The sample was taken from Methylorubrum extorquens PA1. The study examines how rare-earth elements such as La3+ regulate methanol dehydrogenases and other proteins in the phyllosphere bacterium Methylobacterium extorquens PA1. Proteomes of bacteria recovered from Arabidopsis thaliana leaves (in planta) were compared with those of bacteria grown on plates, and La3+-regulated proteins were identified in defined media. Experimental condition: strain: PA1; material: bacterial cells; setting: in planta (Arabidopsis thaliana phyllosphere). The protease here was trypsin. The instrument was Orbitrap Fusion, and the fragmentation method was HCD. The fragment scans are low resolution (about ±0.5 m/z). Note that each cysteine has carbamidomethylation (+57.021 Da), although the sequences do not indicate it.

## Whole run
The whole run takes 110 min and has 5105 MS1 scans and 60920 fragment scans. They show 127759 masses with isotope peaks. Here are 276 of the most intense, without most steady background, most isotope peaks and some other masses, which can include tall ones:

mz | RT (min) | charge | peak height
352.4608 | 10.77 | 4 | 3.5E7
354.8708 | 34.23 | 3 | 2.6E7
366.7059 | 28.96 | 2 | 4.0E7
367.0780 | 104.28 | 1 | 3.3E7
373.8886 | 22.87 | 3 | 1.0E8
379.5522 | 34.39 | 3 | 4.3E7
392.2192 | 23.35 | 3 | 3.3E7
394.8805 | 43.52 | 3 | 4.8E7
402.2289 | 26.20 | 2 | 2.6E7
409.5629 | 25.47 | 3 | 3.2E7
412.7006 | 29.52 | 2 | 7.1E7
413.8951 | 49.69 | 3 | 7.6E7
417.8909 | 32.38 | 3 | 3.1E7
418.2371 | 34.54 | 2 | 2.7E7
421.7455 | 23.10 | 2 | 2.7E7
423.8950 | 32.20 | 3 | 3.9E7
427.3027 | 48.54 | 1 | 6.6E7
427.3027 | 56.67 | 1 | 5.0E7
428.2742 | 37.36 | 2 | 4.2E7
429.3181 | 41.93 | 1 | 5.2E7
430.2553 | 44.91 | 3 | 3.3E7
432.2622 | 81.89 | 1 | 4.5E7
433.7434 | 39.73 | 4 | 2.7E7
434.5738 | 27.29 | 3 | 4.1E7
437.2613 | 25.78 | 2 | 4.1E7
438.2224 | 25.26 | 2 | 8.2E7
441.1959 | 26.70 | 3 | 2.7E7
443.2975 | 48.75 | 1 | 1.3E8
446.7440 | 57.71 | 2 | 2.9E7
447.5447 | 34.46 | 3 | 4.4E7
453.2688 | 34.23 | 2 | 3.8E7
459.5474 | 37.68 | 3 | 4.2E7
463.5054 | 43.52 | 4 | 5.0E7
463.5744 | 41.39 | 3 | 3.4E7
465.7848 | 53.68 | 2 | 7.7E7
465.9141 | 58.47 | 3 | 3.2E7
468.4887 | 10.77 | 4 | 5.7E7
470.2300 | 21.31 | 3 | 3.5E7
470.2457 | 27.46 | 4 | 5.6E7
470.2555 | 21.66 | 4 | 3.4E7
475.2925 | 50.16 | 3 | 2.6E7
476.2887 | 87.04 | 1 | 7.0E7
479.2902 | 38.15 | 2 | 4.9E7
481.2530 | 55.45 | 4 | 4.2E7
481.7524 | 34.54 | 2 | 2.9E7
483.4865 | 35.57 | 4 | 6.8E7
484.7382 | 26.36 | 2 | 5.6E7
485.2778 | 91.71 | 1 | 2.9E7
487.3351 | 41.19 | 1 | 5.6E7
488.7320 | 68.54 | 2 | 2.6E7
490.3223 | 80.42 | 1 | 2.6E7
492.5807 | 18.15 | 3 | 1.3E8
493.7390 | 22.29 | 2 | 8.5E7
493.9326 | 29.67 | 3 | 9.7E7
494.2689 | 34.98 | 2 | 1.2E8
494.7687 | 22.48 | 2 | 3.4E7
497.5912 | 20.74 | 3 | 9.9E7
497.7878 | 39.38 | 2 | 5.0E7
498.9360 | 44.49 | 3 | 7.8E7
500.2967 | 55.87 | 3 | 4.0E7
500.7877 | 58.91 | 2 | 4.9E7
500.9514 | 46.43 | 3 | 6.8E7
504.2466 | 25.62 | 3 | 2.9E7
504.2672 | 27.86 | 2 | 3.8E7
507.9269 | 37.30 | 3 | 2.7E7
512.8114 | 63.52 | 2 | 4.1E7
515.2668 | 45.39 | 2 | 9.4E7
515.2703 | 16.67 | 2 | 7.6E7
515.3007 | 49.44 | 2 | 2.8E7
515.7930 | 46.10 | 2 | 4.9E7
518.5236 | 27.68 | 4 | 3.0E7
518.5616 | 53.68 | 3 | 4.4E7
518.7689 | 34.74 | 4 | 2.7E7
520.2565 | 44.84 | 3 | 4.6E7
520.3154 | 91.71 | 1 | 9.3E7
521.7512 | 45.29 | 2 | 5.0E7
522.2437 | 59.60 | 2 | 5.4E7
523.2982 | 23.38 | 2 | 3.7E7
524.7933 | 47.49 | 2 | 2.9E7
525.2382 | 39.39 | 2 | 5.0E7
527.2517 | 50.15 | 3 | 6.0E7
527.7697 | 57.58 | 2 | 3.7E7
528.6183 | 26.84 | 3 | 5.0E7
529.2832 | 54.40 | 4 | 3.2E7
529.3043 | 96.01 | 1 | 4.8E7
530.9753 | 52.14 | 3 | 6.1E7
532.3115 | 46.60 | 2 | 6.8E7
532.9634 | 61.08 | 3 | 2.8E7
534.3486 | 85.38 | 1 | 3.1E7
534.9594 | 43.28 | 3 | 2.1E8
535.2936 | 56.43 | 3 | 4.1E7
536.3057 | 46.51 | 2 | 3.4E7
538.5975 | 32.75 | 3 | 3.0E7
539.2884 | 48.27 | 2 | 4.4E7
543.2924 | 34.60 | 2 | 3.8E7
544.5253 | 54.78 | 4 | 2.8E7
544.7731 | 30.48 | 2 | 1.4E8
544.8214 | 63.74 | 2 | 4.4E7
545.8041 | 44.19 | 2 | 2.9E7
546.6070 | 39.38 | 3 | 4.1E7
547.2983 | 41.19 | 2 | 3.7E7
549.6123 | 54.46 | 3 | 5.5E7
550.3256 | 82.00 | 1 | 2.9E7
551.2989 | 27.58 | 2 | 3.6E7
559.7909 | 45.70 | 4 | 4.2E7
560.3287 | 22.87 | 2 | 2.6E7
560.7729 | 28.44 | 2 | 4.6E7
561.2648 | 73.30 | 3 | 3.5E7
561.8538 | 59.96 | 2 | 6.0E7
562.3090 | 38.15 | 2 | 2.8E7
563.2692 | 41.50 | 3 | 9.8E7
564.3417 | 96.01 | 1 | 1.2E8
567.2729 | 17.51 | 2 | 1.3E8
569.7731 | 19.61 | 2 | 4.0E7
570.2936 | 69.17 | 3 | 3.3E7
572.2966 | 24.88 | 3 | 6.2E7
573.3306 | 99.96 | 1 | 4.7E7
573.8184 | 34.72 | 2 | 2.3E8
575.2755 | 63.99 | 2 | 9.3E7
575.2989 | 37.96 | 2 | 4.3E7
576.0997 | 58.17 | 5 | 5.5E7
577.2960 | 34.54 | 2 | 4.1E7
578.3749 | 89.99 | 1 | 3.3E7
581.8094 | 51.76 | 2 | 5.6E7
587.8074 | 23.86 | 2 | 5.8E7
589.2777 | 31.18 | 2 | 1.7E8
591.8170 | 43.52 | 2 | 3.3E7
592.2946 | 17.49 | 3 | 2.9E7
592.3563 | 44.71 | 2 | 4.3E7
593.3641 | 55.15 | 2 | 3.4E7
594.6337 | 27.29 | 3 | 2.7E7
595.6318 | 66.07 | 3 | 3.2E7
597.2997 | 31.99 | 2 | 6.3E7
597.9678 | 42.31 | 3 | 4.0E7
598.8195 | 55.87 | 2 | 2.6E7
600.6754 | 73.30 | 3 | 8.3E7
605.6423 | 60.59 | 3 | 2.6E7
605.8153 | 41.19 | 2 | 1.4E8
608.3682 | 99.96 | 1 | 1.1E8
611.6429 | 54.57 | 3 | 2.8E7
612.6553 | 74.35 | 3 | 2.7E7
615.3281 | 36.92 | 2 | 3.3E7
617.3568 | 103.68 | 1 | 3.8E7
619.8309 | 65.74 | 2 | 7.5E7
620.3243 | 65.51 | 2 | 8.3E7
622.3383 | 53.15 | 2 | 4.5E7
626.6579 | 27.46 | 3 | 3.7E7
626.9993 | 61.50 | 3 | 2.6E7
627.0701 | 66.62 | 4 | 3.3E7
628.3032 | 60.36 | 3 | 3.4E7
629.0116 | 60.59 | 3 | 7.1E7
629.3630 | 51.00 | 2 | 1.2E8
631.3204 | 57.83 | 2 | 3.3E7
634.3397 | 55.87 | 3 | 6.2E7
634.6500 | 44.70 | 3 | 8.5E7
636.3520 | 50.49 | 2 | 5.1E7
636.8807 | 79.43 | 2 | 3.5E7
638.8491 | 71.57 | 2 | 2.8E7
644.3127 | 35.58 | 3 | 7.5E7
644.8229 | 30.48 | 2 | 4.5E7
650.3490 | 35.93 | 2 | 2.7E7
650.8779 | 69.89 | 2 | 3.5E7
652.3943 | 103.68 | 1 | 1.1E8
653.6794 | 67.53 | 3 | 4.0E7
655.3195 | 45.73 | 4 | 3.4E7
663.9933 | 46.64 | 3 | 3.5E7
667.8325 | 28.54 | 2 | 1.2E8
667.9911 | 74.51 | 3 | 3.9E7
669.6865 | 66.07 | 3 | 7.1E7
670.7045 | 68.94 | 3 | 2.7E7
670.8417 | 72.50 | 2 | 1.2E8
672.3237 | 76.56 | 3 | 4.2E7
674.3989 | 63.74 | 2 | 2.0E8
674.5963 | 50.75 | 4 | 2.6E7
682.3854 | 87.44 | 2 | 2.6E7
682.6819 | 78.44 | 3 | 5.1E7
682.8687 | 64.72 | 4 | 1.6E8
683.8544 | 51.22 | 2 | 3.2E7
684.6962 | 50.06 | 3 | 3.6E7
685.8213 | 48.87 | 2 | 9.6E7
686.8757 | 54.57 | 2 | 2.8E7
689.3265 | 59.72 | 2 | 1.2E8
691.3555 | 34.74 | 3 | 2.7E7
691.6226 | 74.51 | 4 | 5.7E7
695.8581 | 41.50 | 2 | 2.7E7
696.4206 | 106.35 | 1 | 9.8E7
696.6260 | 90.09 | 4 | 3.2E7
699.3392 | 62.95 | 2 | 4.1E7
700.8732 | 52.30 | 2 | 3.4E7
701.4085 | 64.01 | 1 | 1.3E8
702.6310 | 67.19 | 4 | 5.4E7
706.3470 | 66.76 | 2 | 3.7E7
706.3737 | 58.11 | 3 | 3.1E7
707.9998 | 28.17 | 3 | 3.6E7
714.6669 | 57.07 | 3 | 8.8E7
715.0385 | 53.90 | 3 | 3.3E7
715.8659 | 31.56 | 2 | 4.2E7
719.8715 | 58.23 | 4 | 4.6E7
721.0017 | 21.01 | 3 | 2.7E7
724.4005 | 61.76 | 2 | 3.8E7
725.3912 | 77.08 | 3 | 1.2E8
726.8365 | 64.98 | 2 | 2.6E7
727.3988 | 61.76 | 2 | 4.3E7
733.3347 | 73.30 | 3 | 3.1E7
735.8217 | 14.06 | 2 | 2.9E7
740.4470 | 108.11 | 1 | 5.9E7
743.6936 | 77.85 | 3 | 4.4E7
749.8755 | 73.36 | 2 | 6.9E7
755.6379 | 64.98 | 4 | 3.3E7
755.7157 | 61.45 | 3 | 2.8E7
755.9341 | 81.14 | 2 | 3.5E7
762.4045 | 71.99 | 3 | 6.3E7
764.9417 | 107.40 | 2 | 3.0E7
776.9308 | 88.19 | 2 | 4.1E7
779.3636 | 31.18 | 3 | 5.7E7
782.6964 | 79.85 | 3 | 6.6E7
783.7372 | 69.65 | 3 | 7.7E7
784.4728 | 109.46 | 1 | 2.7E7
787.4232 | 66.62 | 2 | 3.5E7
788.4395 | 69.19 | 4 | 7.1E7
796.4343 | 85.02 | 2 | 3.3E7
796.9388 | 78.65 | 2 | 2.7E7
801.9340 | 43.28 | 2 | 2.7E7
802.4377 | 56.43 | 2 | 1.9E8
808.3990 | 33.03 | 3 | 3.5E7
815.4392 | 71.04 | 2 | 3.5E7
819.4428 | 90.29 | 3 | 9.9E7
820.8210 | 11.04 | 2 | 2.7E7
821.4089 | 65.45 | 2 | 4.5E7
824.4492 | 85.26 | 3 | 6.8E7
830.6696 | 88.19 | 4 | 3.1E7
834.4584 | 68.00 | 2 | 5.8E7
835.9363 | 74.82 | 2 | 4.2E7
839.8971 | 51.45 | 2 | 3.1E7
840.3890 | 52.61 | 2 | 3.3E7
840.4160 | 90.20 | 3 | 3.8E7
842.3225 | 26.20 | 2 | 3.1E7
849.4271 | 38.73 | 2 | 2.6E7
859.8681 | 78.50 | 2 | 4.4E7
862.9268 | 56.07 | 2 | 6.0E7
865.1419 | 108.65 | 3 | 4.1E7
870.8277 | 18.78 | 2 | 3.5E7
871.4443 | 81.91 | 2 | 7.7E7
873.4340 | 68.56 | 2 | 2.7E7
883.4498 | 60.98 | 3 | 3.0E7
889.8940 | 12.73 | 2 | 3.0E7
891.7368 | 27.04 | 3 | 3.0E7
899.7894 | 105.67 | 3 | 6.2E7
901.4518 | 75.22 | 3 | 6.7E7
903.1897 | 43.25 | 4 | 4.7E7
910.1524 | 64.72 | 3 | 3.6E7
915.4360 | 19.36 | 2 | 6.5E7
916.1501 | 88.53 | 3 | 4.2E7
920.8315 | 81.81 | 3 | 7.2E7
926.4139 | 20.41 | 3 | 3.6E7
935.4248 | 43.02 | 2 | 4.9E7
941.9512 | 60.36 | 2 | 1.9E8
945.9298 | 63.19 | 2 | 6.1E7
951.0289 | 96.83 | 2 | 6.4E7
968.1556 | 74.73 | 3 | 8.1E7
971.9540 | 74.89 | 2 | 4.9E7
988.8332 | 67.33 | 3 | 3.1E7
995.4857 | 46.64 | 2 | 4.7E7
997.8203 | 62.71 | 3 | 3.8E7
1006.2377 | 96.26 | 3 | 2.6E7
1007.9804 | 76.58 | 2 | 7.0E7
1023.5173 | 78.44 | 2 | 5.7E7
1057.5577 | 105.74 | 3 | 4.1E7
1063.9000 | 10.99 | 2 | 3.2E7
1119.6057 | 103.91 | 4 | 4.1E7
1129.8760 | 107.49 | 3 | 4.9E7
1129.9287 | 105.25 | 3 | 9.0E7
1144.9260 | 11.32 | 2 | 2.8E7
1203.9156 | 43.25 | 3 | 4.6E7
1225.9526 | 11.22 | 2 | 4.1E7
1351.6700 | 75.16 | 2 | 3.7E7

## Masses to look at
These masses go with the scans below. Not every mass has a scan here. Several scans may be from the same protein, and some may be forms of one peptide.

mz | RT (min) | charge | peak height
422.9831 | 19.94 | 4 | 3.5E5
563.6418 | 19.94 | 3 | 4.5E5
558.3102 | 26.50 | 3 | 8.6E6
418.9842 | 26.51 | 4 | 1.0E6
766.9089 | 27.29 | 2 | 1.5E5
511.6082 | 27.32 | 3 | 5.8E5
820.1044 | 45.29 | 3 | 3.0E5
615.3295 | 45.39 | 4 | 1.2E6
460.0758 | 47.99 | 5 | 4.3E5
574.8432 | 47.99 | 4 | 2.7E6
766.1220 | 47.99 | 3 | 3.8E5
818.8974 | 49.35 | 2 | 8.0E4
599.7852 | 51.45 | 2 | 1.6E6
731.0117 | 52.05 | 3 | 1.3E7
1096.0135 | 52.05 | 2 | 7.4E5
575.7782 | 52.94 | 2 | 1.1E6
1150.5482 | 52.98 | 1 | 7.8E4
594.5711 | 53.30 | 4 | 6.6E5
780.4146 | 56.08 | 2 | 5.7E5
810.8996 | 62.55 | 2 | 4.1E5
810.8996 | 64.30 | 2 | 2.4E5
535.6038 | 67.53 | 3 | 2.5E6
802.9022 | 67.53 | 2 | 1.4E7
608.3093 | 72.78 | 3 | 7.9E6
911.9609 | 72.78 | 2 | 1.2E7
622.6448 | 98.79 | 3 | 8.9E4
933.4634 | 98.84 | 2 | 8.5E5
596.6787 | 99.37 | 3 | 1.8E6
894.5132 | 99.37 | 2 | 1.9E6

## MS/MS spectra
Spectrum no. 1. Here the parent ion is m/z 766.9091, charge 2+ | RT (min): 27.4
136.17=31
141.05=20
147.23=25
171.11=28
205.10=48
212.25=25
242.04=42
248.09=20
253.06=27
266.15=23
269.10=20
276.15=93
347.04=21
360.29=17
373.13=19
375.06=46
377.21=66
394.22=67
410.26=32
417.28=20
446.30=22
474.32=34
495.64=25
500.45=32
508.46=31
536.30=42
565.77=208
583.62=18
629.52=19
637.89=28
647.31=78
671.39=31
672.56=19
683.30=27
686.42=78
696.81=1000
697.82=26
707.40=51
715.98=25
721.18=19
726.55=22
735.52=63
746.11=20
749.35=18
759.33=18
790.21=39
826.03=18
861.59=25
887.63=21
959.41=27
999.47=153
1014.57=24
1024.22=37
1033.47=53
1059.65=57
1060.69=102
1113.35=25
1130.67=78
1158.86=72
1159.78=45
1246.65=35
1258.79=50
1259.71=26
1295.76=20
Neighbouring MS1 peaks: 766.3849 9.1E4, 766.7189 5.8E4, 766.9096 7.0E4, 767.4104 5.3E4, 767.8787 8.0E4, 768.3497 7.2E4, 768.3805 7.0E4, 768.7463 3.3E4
Peak identities: 147.23 (y1) | 671.39 (y6) | 887.63 (y8) | 1059.65 (y10) | 205.10 (b2) | 276.15 (b3) | 474.32 (b5) | 446.30 (a5)
Best candidate: M[+15.9949]GAVVTATDVRPATK (90%)
Protein: NAD(P) transhydrogenase subunit alpha part 1 (KEC54_15500, A0AAX3WBF7, Methylorubrum extorquens)

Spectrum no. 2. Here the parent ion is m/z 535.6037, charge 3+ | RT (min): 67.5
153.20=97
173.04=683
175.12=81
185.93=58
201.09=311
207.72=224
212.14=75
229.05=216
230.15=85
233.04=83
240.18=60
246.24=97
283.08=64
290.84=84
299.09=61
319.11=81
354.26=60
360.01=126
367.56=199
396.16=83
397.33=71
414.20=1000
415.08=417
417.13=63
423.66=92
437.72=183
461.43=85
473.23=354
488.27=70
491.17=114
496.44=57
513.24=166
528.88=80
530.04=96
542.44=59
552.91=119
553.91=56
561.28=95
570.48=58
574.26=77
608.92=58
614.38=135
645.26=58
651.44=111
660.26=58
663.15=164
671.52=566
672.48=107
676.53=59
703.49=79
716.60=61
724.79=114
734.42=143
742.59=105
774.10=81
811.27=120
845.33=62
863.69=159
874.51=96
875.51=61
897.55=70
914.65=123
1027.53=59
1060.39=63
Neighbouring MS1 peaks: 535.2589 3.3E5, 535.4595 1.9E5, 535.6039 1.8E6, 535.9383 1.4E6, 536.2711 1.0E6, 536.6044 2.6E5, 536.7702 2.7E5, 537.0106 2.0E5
Peak identities: 175.12 (y1) | 246.24 (y2) | 414.20 (y4) | 207.72 (y4++) | 513.24 (y5) | 614.38 (y6) | 671.52 (y7) | 742.59 (y8) | 914.65 (y10) | 201.09 (b2) | 897.55 (y10-NH3) | 542.44 (b5-H2O) | 173.04 (a2) | 530.04 (parent-H2O+++) | 672.48 (y7 isotope)
Best candidate: SLPMMMTAAGTVPAAR (99%)
Protein: NAD(P) transhydrogenase subunit alpha part 1 (KEC54_15500, A0AAX3WBF7, Methylorubrum extorquens)

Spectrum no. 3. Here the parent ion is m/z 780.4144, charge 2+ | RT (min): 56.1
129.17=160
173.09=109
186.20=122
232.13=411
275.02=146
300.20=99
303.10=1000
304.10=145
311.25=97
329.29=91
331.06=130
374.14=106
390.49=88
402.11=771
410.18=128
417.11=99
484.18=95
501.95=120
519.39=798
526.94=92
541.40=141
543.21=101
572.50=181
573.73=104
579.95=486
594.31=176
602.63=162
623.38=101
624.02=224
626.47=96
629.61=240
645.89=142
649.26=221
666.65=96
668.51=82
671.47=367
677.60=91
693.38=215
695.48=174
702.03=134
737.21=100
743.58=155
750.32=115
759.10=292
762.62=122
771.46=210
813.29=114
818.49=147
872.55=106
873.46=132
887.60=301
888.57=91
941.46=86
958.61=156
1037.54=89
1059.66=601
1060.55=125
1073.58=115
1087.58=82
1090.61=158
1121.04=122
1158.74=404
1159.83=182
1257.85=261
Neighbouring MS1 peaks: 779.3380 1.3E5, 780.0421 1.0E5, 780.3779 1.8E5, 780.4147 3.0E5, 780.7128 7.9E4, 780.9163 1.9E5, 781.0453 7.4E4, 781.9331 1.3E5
Against scan 1, this peptide measures about 27.01 Da heavier. Recurring here: that scan's y6, y8 and y10. Moved by the same mass: that scan's b2 to 232.13, b3 to 303.10.
Peak identities: 572.50 (y5) | 671.47 (y6) | 887.60 (y8) | 958.61 (y9) | 1059.66 (y10) | 1158.74 (y11) | 579.95 (y11++) | 1257.85 (y12) | 629.61 (y12++) | 232.13 (b2) | 303.10 (b3) | 402.11 (b4) | 129.17 (y1-H2O) | 771.46 (parent-H2O++) | 888.57 (y8 isotope) | 1060.55 (y10 isotope) | 1159.83 (y11 isotope)
Best candidate: [+43.0058]-MGAVVTATDVRPATK (85%)
Protein: NAD(P) transhydrogenase subunit alpha part 1 (KEC54_15500, A0AAX3WBF7, Methylorubrum extorquens)

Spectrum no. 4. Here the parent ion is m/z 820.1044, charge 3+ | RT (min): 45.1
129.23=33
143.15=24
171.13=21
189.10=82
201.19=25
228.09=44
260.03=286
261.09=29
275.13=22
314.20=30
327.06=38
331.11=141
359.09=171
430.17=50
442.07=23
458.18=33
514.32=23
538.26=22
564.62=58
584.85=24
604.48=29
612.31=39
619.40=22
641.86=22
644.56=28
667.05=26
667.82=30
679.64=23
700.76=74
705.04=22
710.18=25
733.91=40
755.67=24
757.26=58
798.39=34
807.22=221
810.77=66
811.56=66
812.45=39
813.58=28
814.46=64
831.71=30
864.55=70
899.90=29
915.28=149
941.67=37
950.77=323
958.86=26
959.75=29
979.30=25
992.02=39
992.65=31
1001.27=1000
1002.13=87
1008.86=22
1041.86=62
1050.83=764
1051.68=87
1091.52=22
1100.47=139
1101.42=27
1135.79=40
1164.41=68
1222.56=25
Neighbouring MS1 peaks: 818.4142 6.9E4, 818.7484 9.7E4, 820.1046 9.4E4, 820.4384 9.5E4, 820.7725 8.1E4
Peak identities: 275.13 (y3) | 807.22 (y15++) | 864.55 (y16++) | 915.28 (y17++) | 950.77 (y18++) | 1001.27 (y19++) | 1050.83 (y20++) | 1100.47 (y21++) | 1135.79 (y22++) | 189.10 (b2) | 260.03 (b3) | 359.09 (b4) | 612.31 (b7-H2O) | 331.11 (a4)
Best candidate: MGAVVTATDVRPATKEQVESLGAK (99%)
Protein: NAD(P) transhydrogenase subunit alpha part 1 (KEC54_15500, A0AAX3WBF7, Methylorubrum extorquens)

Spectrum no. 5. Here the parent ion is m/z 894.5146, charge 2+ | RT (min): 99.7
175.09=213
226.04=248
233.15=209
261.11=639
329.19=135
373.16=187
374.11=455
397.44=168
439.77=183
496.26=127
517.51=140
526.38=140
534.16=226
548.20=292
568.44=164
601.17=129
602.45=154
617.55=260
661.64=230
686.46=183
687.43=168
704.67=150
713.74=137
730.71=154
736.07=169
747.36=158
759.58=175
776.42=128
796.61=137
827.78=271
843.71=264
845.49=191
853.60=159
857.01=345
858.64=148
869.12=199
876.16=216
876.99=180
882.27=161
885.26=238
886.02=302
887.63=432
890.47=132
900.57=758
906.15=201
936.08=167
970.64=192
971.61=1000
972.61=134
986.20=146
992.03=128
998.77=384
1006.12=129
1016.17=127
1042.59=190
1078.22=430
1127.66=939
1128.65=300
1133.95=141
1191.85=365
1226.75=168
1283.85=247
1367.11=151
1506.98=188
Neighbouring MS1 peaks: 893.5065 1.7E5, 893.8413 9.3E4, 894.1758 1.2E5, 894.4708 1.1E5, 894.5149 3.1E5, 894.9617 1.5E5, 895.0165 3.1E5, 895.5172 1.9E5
Peak identities: 175.09 (y1) | 602.45 (y6) | 843.71 (y8) | 900.57 (y9) | 971.61 (y10) | 1127.66 (y12) | 1226.75 (y13) | 1283.85 (y14) | 261.11 (b2) | 374.11 (b3) | 661.64 (b6) | 329.19 (y3-H2O) | 233.15 (a2) | 972.61 (y10 isotope) | 1128.65 (y12 isotope)
Best candidate: IFIMGVGVAGLQAIATAR (99%)
Protein: NAD(P) transhydrogenase subunit alpha part 1 (KEC54_15500, A0AAX3WBF7, Methylorubrum extorquens)

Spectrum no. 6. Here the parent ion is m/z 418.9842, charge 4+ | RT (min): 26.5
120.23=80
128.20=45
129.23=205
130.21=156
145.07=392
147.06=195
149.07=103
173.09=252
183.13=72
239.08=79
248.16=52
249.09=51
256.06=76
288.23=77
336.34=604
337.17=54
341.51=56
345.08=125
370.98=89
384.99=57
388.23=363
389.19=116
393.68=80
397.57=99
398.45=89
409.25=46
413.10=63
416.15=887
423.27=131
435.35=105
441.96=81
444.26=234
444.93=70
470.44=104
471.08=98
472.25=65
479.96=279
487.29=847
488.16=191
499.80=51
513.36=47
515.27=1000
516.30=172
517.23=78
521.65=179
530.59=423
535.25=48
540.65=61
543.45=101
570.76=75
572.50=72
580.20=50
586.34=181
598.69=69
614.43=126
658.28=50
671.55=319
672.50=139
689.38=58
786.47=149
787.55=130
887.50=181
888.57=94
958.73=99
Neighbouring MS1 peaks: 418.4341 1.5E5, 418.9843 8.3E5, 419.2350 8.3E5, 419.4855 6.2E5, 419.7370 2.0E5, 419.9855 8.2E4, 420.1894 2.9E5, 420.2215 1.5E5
Relative to scan 3, the neutral mass is about 113.09 Da heavier. Recurring here: that scan's y5, y6 and y9. Moved by the same mass: scan 3's b2 to 345.08 (b3 here), b4 to 515.27 (b5 here).
Peak identities: 147.06 (y1) | 248.16 (y2) | 572.50 (y5) | 671.55 (y6) | 336.34 (y6++) | 958.73 (y9) | 479.96 (y9++) | 530.59 (y10++) | 288.23 (b2) | 145.07 (b2++) | 345.08 (b3) | 173.09 (b3++) | 515.27 (b5) | 614.43 (b6) | 388.23 (a4) | 487.29 (a5) | 586.34 (a6) | 129.23 (a1 or y1-H2O) | 393.68 (b8++ or y7++) | 416.15 (y4 or b4) | 435.35 (b9-H2O++ or y8-H2O++) | 444.26 (b9++ or y8++) | 786.47 (y7 or b8) | 887.50 (y8 or b9) | 516.30 (b5 isotope) | 672.50 (y6 isotope)
Best candidate: RMGAVVTATDVRPATK (99%)
Protein: NAD(P) transhydrogenase subunit alpha part 1 (KEC54_15500, A0AAX3WBF7, Methylorubrum extorquens)

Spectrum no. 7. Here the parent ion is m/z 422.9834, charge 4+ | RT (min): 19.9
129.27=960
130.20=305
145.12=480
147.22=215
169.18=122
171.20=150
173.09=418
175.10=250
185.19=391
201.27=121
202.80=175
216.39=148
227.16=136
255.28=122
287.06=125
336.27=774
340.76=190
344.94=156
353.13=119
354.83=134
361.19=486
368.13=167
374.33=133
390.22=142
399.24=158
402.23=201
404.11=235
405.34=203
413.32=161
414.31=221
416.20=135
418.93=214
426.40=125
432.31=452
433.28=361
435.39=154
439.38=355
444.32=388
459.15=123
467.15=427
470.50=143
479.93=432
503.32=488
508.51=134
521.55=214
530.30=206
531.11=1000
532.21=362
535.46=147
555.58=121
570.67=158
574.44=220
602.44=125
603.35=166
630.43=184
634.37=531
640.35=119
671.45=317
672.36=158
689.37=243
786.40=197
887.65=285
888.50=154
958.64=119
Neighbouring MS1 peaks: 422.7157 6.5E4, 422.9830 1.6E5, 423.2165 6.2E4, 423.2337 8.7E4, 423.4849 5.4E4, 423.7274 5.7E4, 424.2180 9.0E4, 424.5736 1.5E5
Compared with scan 6, the neutral mass is about 16.00 Da heavier. The peaks in common include that scan's y1, y6, y6++, y9, y9++ and y10++. Shifted by that mass: scan 6's b3 to 361.19, b6 to 630.43.
Peak identities: 147.22 (y1) | 416.20 (y4) | 671.45 (y6) | 336.27 (y6++) | 786.40 (y7) | 887.65 (y8) | 444.32 (y8++) | 958.64 (y9) | 479.93 (y9++) | 530.30 (y10++) | 361.19 (b3) | 432.31 (b4) | 630.43 (b6) | 399.24 (y4-NH3) | 129.27 (a1) | 602.44 (a6) | 672.36 (y6 isotope) | 888.50 (y8 isotope)
Best candidate: RM[+15.9949]GAVVTATDVRPATK (99%)
Protein: NAD(P) transhydrogenase subunit alpha part 1 (KEC54_15500, A0AAX3WBF7, Methylorubrum extorquens)

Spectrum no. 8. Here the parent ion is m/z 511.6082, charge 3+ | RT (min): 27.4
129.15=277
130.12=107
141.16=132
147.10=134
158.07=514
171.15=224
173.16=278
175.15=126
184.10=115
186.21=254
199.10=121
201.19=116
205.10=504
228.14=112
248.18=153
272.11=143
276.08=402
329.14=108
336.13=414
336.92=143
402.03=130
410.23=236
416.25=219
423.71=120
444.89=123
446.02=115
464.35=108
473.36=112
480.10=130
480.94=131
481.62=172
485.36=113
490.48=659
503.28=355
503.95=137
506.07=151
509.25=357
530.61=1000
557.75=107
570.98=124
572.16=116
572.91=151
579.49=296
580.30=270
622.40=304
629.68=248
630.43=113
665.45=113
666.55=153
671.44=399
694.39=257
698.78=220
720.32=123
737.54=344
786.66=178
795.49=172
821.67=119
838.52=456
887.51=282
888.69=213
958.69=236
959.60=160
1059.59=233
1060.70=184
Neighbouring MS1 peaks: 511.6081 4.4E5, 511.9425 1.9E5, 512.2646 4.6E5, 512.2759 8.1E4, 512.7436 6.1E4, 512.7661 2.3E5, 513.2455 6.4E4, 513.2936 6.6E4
The same neutral mass as scan 1, at another charge and at about the same time. The peaks in common include that scan's b2, b3, y1, y6, y8 and y10.
Peak identities: 147.10 (y1) | 248.18 (y2) | 416.25 (y4) | 671.44 (y6) | 336.13 (y6++) | 887.51 (y8) | 958.69 (y9) | 480.10 (y9++) | 1059.59 (y10) | 530.61 (y10++) | 629.68 (y12++) | 205.10 (b2) | 276.08 (b3) | 129.15 (y1-H2O) | 959.60 (y9 isotope) | 1060.70 (y10 isotope)
Best candidate: M[+15.9949]GAVVTATDVRPATK (99%)
Protein: NAD(P) transhydrogenase subunit alpha part 1 (KEC54_15500, A0AAX3WBF7, Methylorubrum extorquens)

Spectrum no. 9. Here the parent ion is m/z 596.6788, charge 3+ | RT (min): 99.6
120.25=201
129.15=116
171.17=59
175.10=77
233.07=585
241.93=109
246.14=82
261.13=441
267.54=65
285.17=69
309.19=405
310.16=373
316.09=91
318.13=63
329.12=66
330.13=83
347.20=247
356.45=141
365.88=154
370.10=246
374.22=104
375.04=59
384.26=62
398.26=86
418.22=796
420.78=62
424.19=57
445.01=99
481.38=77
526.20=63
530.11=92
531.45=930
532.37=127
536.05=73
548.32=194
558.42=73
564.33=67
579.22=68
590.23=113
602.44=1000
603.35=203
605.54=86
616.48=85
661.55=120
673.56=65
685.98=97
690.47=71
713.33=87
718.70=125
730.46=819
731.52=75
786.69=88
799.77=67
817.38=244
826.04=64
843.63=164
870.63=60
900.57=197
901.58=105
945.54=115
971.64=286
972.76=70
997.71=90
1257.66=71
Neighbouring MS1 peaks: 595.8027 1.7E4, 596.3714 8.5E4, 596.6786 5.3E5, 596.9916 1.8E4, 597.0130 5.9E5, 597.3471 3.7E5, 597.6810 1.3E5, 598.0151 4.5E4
The same neutral mass as scan 5, in a different charge state and at about the same time. Shared peaks include that scan's b2, b3, b6, y1, y6, y8, y9 and y10.
Peak identities: 175.10 (y1) | 246.14 (y2) | 347.20 (y3) | 418.22 (y4) | 531.45 (y5) | 602.44 (y6) | 730.46 (y7) | 365.88 (y7++) | 843.63 (y8) | 900.57 (y9) | 971.64 (y10) | 536.05 (y11++) | 564.33 (y12++) | 261.13 (b2) | 374.22 (b3) | 661.55 (b6) | 817.38 (b8) | 445.01 (b9++) | 945.54 (b10) | 530.11 (b11++) | 1257.66 (b13) | 685.98 (b14++) | 329.12 (y3-H2O) | 330.13 (y3-NH3) | 870.63 (b9-H2O) | 233.07 (a2) | 690.47 (a7) | 120.25 (immonium F) | 532.37 (y5 isotope) | 603.35 (y6 isotope) | 731.52 (y7 isotope) | 901.58 (y9 isotope) | 972.76 (y10 isotope)
Best candidate: IFIMGVGVAGLQAIATAR (99%)
Protein: NAD(P) transhydrogenase subunit alpha part 1 (KEC54_15500, A0AAX3WBF7, Methylorubrum extorquens)

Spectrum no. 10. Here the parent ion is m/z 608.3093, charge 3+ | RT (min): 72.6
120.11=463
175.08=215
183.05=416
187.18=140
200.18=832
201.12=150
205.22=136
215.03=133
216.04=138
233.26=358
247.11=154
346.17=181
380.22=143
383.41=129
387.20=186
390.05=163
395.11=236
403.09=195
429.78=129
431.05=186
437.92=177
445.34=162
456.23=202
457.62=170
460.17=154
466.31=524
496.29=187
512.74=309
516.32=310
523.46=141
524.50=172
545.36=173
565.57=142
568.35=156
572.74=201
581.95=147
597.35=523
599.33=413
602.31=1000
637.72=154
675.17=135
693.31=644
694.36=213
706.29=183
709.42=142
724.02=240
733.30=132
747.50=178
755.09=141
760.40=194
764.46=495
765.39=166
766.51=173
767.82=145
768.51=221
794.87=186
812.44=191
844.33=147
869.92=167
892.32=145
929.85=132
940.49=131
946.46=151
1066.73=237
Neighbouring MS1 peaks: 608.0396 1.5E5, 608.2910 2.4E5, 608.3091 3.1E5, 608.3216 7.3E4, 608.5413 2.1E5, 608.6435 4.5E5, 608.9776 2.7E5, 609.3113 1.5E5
Peak identities: 175.08 (y1) | 395.11 (y3) | 466.31 (y4) | 693.31 (y6) | 764.46 (y7) | 892.32 (y8) | 1066.73 (y10) | 812.44 (y15++) | 200.18 (b2) | 545.36 (b5) | 844.33 (b8) | 747.50 (y7-NH3) | 183.05 (b2-NH3) | 602.31 (parent-H2O+++) | 694.36 (y6 isotope) | 765.39 (y7 isotope)
Best candidate: AQVMDVLSSQANLAGYR (99%)
Protein: NAD(P) transhydrogenase subunit alpha part 1 (KEC54_15500, A0AAX3WBF7, Methylorubrum extorquens)

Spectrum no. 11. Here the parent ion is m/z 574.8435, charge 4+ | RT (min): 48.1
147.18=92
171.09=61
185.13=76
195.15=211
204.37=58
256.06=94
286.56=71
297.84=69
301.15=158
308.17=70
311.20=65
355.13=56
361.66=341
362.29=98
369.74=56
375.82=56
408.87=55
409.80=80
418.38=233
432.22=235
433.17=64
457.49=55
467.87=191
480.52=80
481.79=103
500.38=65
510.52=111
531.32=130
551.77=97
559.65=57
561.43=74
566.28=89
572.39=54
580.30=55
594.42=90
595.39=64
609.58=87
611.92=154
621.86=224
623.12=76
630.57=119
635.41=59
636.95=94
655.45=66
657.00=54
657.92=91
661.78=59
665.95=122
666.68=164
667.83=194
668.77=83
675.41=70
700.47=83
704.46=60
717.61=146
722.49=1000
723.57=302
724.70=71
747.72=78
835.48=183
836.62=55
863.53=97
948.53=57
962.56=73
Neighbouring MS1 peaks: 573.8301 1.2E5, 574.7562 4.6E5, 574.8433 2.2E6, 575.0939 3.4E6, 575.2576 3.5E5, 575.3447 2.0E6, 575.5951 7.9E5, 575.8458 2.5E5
Peak identities: 147.18 (y1) | 722.49 (y7) | 361.66 (y7++) | 418.38 (y8++) | 667.83 (y13++) | 717.61 (y14++) | 195.15 (b2) | 308.17 (b3) | 635.41 (b6) | 375.82 (b7++) | 863.53 (b8) | 432.22 (b8++) | 962.56 (b9) | 481.79 (b9++) | 704.46 (y7-H2O) | 630.57 (b12-H2O++) | 665.95 (b13-H2O++) | 510.52 (y10++ or y15-H2O+++) | 835.48 (y8 or a8) | 723.57 (y7 isotope)
Best candidate: GHIAKQDIVITTALIPGRPAPK (99%)
Protein: NAD(P) transhydrogenase subunit alpha part 1 (KEC54_15500, A0AAX3WBF7, Methylorubrum extorquens)

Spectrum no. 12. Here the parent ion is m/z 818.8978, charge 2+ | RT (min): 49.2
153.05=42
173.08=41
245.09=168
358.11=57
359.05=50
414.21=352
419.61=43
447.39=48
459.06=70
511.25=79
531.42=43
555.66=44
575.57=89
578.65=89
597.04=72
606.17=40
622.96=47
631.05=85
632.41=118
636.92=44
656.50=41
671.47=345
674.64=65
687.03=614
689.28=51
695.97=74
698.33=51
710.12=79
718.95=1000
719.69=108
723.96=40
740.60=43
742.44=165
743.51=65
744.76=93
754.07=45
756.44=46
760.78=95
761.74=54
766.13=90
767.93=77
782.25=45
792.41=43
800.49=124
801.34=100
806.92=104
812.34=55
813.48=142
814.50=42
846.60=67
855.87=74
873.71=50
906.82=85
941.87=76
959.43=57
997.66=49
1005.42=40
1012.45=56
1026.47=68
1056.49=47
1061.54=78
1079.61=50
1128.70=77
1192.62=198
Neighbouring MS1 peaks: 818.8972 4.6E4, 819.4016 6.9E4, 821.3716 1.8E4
Compared with scan 2, this peptide measures about 31.99 Da heavier. Recurring here: scan 2's y4, y7 and y8.
Peak identities: 414.21 (y4) | 671.47 (y7) | 742.44 (y8) | 813.48 (y9) | 1061.54 (y11) | 531.42 (y11++) | 1192.62 (y12) | 718.95 (y14++) | 1005.42 (b10-H2O) | 173.08 (a2) | 743.51 (y8 isotope) | 814.50 (y9 isotope)
Best candidate: SLPM[+15.9949]MM[+15.9949]TAAGTVPAAR (80%) / SLPMM[+15.9949]M[+15.9949]TAAGTVPAAR (5%)
The site of the modification is ambiguous.
Protein: NAD(P) transhydrogenase subunit alpha part 1 (KEC54_15500, A0AAX3WBF7, Methylorubrum extorquens)

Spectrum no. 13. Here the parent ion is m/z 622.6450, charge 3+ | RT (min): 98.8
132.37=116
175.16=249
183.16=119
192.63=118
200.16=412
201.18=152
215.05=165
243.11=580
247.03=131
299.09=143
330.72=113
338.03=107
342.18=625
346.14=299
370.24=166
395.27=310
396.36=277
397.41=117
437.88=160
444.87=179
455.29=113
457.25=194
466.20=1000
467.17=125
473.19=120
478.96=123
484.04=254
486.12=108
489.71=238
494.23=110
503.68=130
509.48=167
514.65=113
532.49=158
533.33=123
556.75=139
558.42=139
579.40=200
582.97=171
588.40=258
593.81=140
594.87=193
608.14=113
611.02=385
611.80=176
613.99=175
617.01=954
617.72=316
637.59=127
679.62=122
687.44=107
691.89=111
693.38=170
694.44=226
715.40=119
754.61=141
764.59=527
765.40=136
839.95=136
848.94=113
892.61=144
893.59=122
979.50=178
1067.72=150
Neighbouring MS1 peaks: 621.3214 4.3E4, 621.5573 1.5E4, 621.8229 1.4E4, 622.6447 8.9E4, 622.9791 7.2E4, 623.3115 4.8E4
Compared with scan 10, this peptide measures about 43.01 Da heavier. Shared peaks include that scan's y1, y3, y4, y6 and y8. Moved by the same mass: that scan's b2 to 243.11, b5 to 588.40.
Peak identities: 175.16 (y1) | 395.27 (y3) | 466.20 (y4) | 579.40 (y5) | 693.38 (y6) | 892.61 (y8) | 979.50 (y9) | 243.11 (b2) | 342.18 (b3) | 473.19 (b4) | 588.40 (b5) | 687.44 (b6) | 691.89 (b13-H2O++) | 215.05 (a2) | 764.59 (y7 or b15++) | 617.01 (parent-H2O+++) | 467.17 (y4 isotope)
Best candidate: [+43.0058]-AQVMDVLSSQANLAGYR (85%)
Protein: NAD(P) transhydrogenase subunit alpha part 1 (KEC54_15500, A0AAX3WBF7, Methylorubrum extorquens)

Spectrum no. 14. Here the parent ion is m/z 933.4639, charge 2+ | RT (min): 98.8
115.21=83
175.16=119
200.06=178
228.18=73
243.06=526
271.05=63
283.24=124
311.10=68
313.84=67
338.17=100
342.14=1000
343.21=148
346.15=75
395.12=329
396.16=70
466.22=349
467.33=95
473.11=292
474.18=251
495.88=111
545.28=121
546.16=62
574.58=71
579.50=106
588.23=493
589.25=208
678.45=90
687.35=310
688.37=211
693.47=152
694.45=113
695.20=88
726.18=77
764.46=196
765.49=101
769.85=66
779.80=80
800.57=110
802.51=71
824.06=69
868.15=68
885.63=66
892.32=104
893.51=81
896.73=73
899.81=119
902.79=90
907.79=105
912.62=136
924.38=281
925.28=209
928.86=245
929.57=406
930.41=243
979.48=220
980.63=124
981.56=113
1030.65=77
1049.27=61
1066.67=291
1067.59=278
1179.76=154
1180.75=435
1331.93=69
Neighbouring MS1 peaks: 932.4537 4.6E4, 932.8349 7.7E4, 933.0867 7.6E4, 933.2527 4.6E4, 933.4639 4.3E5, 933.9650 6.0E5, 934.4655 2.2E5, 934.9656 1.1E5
The same neutral mass as scan 13, in a different charge state and at about the same time. Shared peaks include scan 13's b6, y1, y3, y4, y5, y6, y8 and y9.
Peak identities: 175.16 (y1) | 338.17 (y2) | 395.12 (y3) | 466.22 (y4) | 579.50 (y5) | 693.47 (y6) | 764.46 (y7) | 892.32 (y8) | 979.48 (y9) | 1066.67 (y10) | 1179.76 (y11) | 115.21 (b1) | 243.06 (b2) | 342.14 (b3) | 473.11 (b4) | 588.23 (b5) | 687.35 (b6) | 800.57 (b7) | 924.38 (parent-H2O++) | 396.16 (y3 isotope) | 467.33 (y4 isotope) | 589.25 (b5 isotope) | 765.49 (y7 isotope) | 980.63 (y9 isotope)
Best candidate: [+43.0058]-AQVMDVLSSQANLAGYR (90%)
Protein: NAD(P) transhydrogenase subunit alpha part 1 (KEC54_15500, A0AAX3WBF7, Methylorubrum extorquens)

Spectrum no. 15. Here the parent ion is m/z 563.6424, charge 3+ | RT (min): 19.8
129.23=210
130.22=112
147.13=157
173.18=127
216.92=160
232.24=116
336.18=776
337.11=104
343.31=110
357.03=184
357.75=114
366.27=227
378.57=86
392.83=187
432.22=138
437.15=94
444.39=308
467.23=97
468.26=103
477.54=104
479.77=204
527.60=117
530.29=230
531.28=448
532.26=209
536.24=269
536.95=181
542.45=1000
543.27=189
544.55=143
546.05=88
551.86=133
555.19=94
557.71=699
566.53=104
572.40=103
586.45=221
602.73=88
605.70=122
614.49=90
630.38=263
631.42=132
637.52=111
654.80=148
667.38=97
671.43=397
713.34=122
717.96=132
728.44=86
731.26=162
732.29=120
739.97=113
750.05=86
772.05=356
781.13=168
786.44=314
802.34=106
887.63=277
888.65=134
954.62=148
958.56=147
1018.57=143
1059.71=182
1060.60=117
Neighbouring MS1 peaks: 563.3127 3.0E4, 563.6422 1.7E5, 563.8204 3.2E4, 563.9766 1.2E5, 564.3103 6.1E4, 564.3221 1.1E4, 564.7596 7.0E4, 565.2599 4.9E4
The same neutral mass as scan 7, in a different charge state and at about the same time. Recurring here: that scan's y6, y6++, y7, y8, y8++, y9, y9++ and y10++.
Peak identities: 147.13 (y1) | 572.40 (y5) | 671.43 (y6) | 336.18 (y6++) | 786.44 (y7) | 887.63 (y8) | 444.39 (y8++) | 958.56 (y9) | 479.77 (y9++) | 1059.71 (y10) | 530.29 (y10++) | 432.22 (b4) | 531.28 (b5) | 630.38 (b6) | 366.27 (b7++) | 802.34 (b8) | 1018.57 (b10) | 637.52 (b12++) | 772.05 (b15++) | 713.34 (b7-H2O) | 392.83 (b8-H2O++) | 557.71 (parent-H2O+++) | 532.26 (b5 isotope) | 631.42 (b6 isotope) | 888.65 (y8 isotope) | 1060.60 (y10 isotope)
Best candidate: RM[+15.9949]GAVVTATDVRPATK (99%)
Protein: NAD(P) transhydrogenase subunit alpha part 1 (KEC54_15500, A0AAX3WBF7, Methylorubrum extorquens)

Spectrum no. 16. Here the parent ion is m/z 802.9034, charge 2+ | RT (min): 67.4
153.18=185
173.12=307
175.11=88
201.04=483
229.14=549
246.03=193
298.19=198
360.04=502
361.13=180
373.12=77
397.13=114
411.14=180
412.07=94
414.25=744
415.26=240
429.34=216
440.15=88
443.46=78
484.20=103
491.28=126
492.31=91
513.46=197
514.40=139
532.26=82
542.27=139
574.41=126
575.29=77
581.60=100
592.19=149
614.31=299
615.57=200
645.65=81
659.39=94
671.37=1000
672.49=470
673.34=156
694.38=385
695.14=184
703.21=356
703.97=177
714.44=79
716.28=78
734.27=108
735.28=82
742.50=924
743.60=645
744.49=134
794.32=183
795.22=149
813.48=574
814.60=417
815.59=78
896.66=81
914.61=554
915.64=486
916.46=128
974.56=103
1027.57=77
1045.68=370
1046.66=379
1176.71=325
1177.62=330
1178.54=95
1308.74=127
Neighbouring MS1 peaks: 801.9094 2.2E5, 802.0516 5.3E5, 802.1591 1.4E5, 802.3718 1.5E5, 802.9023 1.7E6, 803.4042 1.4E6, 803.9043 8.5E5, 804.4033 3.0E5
Same neutral mass as scan 2, at another charge and at about the same time. Recurring here: that scan's y1, y2, y4, y5, y6, y7, y8 and y10.
Peak identities: 175.11 (y1) | 246.03 (y2) | 414.25 (y4) | 513.46 (y5) | 614.31 (y6) | 671.37 (y7) | 742.50 (y8) | 813.48 (y9) | 914.61 (y10) | 1045.68 (y11) | 1176.71 (y12) | 703.21 (y14++) | 201.04 (b2) | 298.19 (b3) | 429.34 (b4) | 1027.57 (y11-H2O) | 411.14 (b4-H2O) | 542.27 (b5-H2O) | 173.12 (a2) | 532.26 (a5) | 415.26 (y4 isotope) | 672.49 (y7 isotope)
Best candidate: SLPMMMTAAGTVPAAR (99%)
Protein: NAD(P) transhydrogenase subunit alpha part 1 (KEC54_15500, A0AAX3WBF7, Methylorubrum extorquens)

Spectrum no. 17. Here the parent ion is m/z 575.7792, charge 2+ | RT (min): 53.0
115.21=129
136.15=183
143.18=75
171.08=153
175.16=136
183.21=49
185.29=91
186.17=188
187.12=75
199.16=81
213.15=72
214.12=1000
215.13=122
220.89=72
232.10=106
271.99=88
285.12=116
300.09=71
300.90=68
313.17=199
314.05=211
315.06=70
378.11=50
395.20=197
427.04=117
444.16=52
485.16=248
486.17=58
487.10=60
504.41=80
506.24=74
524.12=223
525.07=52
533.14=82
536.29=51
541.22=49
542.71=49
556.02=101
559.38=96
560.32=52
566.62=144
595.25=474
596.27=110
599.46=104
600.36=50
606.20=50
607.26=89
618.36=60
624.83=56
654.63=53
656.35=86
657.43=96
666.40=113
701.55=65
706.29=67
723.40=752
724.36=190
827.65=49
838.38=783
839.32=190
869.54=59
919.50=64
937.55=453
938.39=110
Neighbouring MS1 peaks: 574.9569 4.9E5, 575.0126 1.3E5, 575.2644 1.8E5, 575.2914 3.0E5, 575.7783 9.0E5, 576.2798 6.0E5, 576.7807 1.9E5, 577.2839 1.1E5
Peak identities: 175.16 (y1) | 232.10 (y2) | 395.20 (y3) | 524.12 (y4) | 595.25 (y5) | 666.40 (y6) | 723.40 (y7) | 838.38 (y8) | 937.55 (y9) | 214.12 (b2) | 313.17 (b3) | 485.16 (b5) | 378.11 (y3-NH3) | 506.24 (y4-H2O) | 706.29 (y7-NH3) | 186.17 (a2) | 285.12 (a3) | 566.62 (parent-H2O++) | 136.15 (immonium Y) | 486.17 (b5 isotope) | 525.07 (y4 isotope) | 596.27 (y5 isotope) | 724.36 (y7 isotope) | 839.32 (y8 isotope) | 938.39 (y9 isotope)
Best candidate: [+43.0058]-AVVDGAAEYGR (90%)
Protein: NAD(P) transhydrogenase subunit alpha part 1 (KEC54_15500, A0AAX3WBF7, Methylorubrum extorquens)

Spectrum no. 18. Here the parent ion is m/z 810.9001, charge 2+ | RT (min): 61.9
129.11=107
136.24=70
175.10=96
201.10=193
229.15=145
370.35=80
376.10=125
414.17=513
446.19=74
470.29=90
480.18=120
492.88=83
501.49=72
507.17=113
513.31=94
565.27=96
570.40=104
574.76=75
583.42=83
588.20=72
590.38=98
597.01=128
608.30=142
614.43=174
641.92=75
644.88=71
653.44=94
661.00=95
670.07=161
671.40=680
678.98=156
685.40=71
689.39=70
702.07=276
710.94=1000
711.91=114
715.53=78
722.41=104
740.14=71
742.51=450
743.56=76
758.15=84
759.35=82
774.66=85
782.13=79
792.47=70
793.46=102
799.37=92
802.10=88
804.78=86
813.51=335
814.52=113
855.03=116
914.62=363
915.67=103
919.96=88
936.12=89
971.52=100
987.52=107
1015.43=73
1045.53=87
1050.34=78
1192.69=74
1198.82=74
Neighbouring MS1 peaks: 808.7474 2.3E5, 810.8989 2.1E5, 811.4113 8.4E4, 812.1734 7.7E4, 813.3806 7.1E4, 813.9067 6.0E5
Against scan 16, this peptide measures about 15.99 Da heavier. Recurring here: that scan's y4, y5, y6, y7, y8, y9, y10 and y11. Moved by the same mass, divided by the ion's charge: scan 16's y12 to 1192.69, y14++ to 710.94.
Peak identities: 175.10 (y1) | 414.17 (y4) | 513.31 (y5) | 614.43 (y6) | 671.40 (y7) | 742.51 (y8) | 813.51 (y9) | 914.62 (y10) | 1045.53 (y11) | 1192.69 (y12) | 597.01 (y12++) | 710.94 (y14++) | 201.10 (b2) | 229.15 (y2-NH3) | 702.07 (y14-H2O++) | 689.39 (b6-H2O) | 653.44 (y7-H2O or y13-H2O++) | 802.10 (parent-H2O++) | 743.56 (y8 isotope) | 814.52 (y9 isotope) | 915.67 (y10 isotope)
Best candidate: SLPMM[+15.9949]MTAAGTVPAAR (75%) / SLPMMM[+15.9949]TAAGTVPAAR (15%) / SLPM[+15.9949]MMTAAGTVPAAR (5%)
The site of the modification is ambiguous.
Protein: NAD(P) transhydrogenase subunit alpha part 1 (KEC54_15500, A0AAX3WBF7, Methylorubrum extorquens)

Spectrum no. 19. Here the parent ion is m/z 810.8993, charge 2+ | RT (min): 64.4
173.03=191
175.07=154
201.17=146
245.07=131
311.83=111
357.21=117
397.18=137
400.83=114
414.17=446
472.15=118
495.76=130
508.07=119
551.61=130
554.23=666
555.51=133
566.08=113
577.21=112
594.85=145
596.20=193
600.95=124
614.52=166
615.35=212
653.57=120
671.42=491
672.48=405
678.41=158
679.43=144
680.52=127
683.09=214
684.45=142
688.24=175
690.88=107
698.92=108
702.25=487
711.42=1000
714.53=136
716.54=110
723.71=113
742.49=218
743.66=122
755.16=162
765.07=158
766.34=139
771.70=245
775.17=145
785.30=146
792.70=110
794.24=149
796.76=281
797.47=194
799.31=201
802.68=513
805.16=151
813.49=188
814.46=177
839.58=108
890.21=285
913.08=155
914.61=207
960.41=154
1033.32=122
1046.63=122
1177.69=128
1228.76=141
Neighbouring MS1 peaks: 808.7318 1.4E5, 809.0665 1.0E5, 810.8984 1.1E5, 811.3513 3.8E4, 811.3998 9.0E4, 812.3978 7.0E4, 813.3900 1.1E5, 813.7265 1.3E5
Relative to scan 16, this peptide measures about 15.99 Da heavier. The peaks in common include that scan's b2, y1, y4, y6, y7, y8, y9 and y10.
Peak identities: 175.07 (y1) | 414.17 (y4) | 614.52 (y6) | 671.42 (y7) | 742.49 (y8) | 813.49 (y9) | 914.61 (y10) | 201.17 (b2) | 743.66 (y8 isotope)
Best candidate: SLPMMM[+15.9949]TAAGTVPAAR (55%) / SLPMM[+15.9949]MTAAGTVPAAR (30%) / SLPM[+15.9949]MMTAAGTVPAAR (10%)
The site of the modification is ambiguous.
Protein: NAD(P) transhydrogenase subunit alpha part 1 (KEC54_15500, A0AAX3WBF7, Methylorubrum extorquens)

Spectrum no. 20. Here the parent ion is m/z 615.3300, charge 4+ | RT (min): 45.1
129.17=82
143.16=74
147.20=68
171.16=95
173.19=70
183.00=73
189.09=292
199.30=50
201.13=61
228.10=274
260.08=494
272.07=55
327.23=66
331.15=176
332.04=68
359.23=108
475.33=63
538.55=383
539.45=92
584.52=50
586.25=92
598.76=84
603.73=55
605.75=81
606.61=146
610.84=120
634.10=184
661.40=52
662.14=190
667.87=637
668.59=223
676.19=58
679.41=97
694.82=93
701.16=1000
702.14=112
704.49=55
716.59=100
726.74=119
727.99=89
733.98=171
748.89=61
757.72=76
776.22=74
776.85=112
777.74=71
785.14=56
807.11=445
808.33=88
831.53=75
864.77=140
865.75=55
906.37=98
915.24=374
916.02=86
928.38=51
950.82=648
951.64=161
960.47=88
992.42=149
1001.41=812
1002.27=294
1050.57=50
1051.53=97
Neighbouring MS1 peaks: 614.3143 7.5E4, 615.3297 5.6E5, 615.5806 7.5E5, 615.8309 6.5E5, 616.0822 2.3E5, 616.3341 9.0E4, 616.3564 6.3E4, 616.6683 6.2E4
Same neutral mass as scan 4, in a different charge state and at about the same time. Recurring here: that scan's b3, b4, y15++, y16++, y17++, y18++, y19++ and y20++.
Peak identities: 147.20 (y1) | 475.33 (y5) | 831.53 (y8) | 960.47 (y9) | 679.41 (y13++) | 807.11 (y15++) | 538.55 (y15+++) | 864.77 (y16++) | 915.24 (y17++) | 950.82 (y18++) | 634.10 (y18+++) | 1001.41 (y19++) | 667.87 (y19+++) | 1050.57 (y20++) | 701.16 (y20+++) | 733.98 (y21+++) | 189.09 (b2) | 260.08 (b3) | 359.23 (b4) | 201.13 (y2-NH3) | 171.16 (b2-H2O) | 331.15 (a4) | 586.25 (y6-H2O or b17+++)
Best candidate: MGAVVTATDVRPATKEQVESLGAK (99%)
Protein: NAD(P) transhydrogenase subunit alpha part 1 (KEC54_15500, A0AAX3WBF7, Methylorubrum extorquens)

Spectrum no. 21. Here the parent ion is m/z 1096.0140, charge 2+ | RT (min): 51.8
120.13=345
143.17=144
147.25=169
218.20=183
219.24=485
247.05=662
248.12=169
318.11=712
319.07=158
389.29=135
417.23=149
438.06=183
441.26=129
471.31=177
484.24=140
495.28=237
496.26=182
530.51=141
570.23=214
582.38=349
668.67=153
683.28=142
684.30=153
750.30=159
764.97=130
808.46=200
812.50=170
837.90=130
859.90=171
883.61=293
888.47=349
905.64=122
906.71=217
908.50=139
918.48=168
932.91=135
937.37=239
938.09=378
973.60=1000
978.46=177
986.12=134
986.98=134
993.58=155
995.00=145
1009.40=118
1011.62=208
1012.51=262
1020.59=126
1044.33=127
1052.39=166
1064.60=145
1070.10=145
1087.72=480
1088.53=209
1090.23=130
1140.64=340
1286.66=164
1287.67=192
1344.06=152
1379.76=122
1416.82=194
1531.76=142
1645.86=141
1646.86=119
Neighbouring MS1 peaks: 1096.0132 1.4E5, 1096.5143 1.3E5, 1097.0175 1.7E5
Peak identities: 147.25 (y1) | 218.20 (y2) | 438.06 (y4) | 495.28 (y5) | 582.38 (y6) | 683.28 (y7) | 812.50 (y8) | 883.61 (y9) | 1011.62 (y10) | 570.23 (y11++) | 1286.66 (y12) | 1645.86 (y15) | 937.37 (y17++) | 247.05 (b2) | 318.11 (b3) | 417.23 (b4) | 905.64 (b8) | 1052.39 (b9) | 1379.76 (b12) | 993.58 (y10-H2O) | 219.24 (a2) | 389.29 (a4) | 1646.86 (y15 isotope)
Best candidate: FVAVEDDEFKQAETSGGYAK (99%)
Protein: NAD(P) transhydrogenase subunit alpha part 1 (KEC54_15500, A0AAX3WBF7, Methylorubrum extorquens)

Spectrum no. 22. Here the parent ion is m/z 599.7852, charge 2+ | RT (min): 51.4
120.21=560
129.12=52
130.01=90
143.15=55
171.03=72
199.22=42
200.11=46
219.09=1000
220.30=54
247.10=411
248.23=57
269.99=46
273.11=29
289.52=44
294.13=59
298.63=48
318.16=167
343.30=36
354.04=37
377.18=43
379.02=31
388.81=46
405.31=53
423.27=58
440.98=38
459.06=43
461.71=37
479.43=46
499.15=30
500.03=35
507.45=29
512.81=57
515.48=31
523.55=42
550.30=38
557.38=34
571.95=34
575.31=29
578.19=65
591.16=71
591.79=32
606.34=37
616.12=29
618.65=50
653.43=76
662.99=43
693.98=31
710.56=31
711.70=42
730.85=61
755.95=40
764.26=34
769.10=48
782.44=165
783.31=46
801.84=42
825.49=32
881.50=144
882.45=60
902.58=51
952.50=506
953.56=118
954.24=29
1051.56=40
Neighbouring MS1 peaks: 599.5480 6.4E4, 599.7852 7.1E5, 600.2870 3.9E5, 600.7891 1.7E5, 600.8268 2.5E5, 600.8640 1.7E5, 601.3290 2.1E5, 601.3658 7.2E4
Compared with scan 21, the neutral mass is about 992.46 Da lighter. Recurring here: that scan's b2 and b3. Moved by the same mass: that scan's y12 to 294.13 (y2 here), y15 to 653.43 (y5 here).
Peak identities: 294.13 (y2) | 423.27 (y3) | 653.43 (y5) | 782.44 (y6) | 881.50 (y7) | 952.50 (y8) | 1051.56 (y9) | 247.10 (b2) | 318.16 (b3) | 129.12 (y1-H2O) | 130.01 (y1-NH3) | 405.31 (y3-H2O) | 219.09 (a2) | 783.31 (y6 isotope) | 882.45 (y7 isotope) | 953.56 (y8 isotope)
Best candidate: FVAVEDDEFK (99%)
Protein: NAD(P) transhydrogenase subunit alpha part 1 (KEC54_15500, A0AAX3WBF7, Methylorubrum extorquens)

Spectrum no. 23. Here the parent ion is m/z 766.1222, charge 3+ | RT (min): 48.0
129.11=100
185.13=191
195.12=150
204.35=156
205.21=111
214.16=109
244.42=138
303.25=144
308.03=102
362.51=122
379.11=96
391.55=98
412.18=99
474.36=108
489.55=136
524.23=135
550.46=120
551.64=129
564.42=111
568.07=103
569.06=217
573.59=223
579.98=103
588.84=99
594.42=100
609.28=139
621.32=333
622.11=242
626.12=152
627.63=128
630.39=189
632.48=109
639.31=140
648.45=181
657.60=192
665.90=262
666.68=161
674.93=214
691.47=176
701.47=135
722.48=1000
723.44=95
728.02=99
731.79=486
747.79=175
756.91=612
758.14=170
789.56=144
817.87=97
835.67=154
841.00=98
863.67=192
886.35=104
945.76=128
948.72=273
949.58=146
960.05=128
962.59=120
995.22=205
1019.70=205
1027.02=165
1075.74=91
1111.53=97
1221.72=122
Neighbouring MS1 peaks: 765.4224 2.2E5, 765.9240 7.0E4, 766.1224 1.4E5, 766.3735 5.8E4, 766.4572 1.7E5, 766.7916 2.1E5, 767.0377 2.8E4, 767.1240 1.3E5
The same neutral mass as scan 11, in a different charge state and at about the same time. Shared peaks include that scan's b2, b8, b9 and y7.
Peak identities: 722.48 (y7) | 835.67 (y8) | 948.72 (y9) | 1019.70 (y10) | 995.22 (y19++) | 195.12 (b2) | 863.67 (b8) | 962.59 (b9) | 588.84 (b11++) | 674.93 (b13++) | 731.79 (b14++) | 550.46 (y5-H2O) | 579.98 (b11-H2O++) | 1075.74 (b10 or b21++) | 723.44 (y7 isotope) | 949.58 (y9 isotope)
Best candidate: GHIAKQDIVITTALIPGRPAPK (99%)
Protein: NAD(P) transhydrogenase subunit alpha part 1 (KEC54_15500, A0AAX3WBF7, Methylorubrum extorquens)

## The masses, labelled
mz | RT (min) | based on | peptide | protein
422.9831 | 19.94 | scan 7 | RM[+15.9949]GAVVTATDVRPATK | NAD(P) transhydrogenase subunit alpha part 1 (A0AAX3WBF7)
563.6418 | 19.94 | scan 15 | RM[+15.9949]GAVVTATDVRPATK | NAD(P) transhydrogenase subunit alpha part 1 (A0AAX3WBF7)
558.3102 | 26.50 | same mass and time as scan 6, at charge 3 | RMGAVVTATDVRPATK | NAD(P) transhydrogenase subunit alpha part 1 (A0AAX3WBF7)
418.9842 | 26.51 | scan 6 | RMGAVVTATDVRPATK | NAD(P) transhydrogenase subunit alpha part 1 (A0AAX3WBF7)
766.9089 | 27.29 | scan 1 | M[+15.9949]GAVVTATDVRPATK | NAD(P) transhydrogenase subunit alpha part 1 (A0AAX3WBF7)
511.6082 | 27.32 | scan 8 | M[+15.9949]GAVVTATDVRPATK | NAD(P) transhydrogenase subunit alpha part 1 (A0AAX3WBF7)
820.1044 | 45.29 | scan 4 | MGAVVTATDVRPATKEQVESLGAK | NAD(P) transhydrogenase subunit alpha part 1 (A0AAX3WBF7)
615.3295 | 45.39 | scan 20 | MGAVVTATDVRPATKEQVESLGAK | NAD(P) transhydrogenase subunit alpha part 1 (A0AAX3WBF7)
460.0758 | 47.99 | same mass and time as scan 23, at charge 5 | GHIAKQDIVITTALIPGRPAPK | NAD(P) transhydrogenase subunit alpha part 1 (A0AAX3WBF7)
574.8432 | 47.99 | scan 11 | GHIAKQDIVITTALIPGRPAPK | NAD(P) transhydrogenase subunit alpha part 1 (A0AAX3WBF7)
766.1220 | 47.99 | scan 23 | GHIAKQDIVITTALIPGRPAPK | NAD(P) transhydrogenase subunit alpha part 1 (A0AAX3WBF7)
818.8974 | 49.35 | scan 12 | SLPM[+15.9949]MM[+15.9949]TAAGTVPAAR (site uncertain) | NAD(P) transhydrogenase subunit alpha part 1 (A0AAX3WBF7)
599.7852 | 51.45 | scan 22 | FVAVEDDEFK | NAD(P) transhydrogenase subunit alpha part 1 (A0AAX3WBF7)
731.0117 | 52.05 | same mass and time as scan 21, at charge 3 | FVAVEDDEFKQAETSGGYAK | NAD(P) transhydrogenase subunit alpha part 1 (A0AAX3WBF7)
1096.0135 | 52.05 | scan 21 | FVAVEDDEFKQAETSGGYAK | NAD(P) transhydrogenase subunit alpha part 1 (A0AAX3WBF7)
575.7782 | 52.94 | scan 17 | [+43.0058]-AVVDGAAEYGR | NAD(P) transhydrogenase subunit alpha part 1 (A0AAX3WBF7)
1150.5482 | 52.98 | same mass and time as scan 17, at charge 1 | [+43.0058]-AVVDGAAEYGR | NAD(P) transhydrogenase subunit alpha part 1 (A0AAX3WBF7)
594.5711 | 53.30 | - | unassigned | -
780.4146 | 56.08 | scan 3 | [+43.0058]-MGAVVTATDVRPATK | NAD(P) transhydrogenase subunit alpha part 1 (A0AAX3WBF7)
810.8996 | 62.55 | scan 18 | SLPMM[+15.9949]MTAAGTVPAAR (site uncertain) | NAD(P) transhydrogenase subunit alpha part 1 (A0AAX3WBF7)
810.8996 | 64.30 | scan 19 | SLPMMM[+15.9949]TAAGTVPAAR (site uncertain) | NAD(P) transhydrogenase subunit alpha part 1 (A0AAX3WBF7)
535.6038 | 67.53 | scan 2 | SLPMMMTAAGTVPAAR | NAD(P) transhydrogenase subunit alpha part 1 (A0AAX3WBF7)
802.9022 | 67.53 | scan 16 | SLPMMMTAAGTVPAAR | NAD(P) transhydrogenase subunit alpha part 1 (A0AAX3WBF7)
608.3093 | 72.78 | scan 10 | AQVMDVLSSQANLAGYR | NAD(P) transhydrogenase subunit alpha part 1 (A0AAX3WBF7)
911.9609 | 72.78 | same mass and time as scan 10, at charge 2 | AQVMDVLSSQANLAGYR | NAD(P) transhydrogenase subunit alpha part 1 (A0AAX3WBF7)
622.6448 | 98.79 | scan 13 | [+43.0058]-AQVMDVLSSQANLAGYR | NAD(P) transhydrogenase subunit alpha part 1 (A0AAX3WBF7)
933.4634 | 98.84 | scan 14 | [+43.0058]-AQVMDVLSSQANLAGYR | NAD(P) transhydrogenase subunit alpha part 1 (A0AAX3WBF7)
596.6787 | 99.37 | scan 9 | IFIMGVGVAGLQAIATAR | NAD(P) transhydrogenase subunit alpha part 1 (A0AAX3WBF7)
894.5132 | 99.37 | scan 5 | IFIMGVGVAGLQAIATAR | NAD(P) transhydrogenase subunit alpha part 1 (A0AAX3WBF7)

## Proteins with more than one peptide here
- Scans 1, 2, 3, 4, 5, 6, 7, 8, 9, 10, 11, 12, 13, 14, 15, 16, 17, 18, 19, 20, 21, 22 and 23: 10 peptides of NAD(P) transhydrogenase subunit alpha part 1 (KEC54_15500, A0AAX3WBF7, Methylorubrum extorquens). These scans cover residues 126-232 and 248-269 of its 379 residues.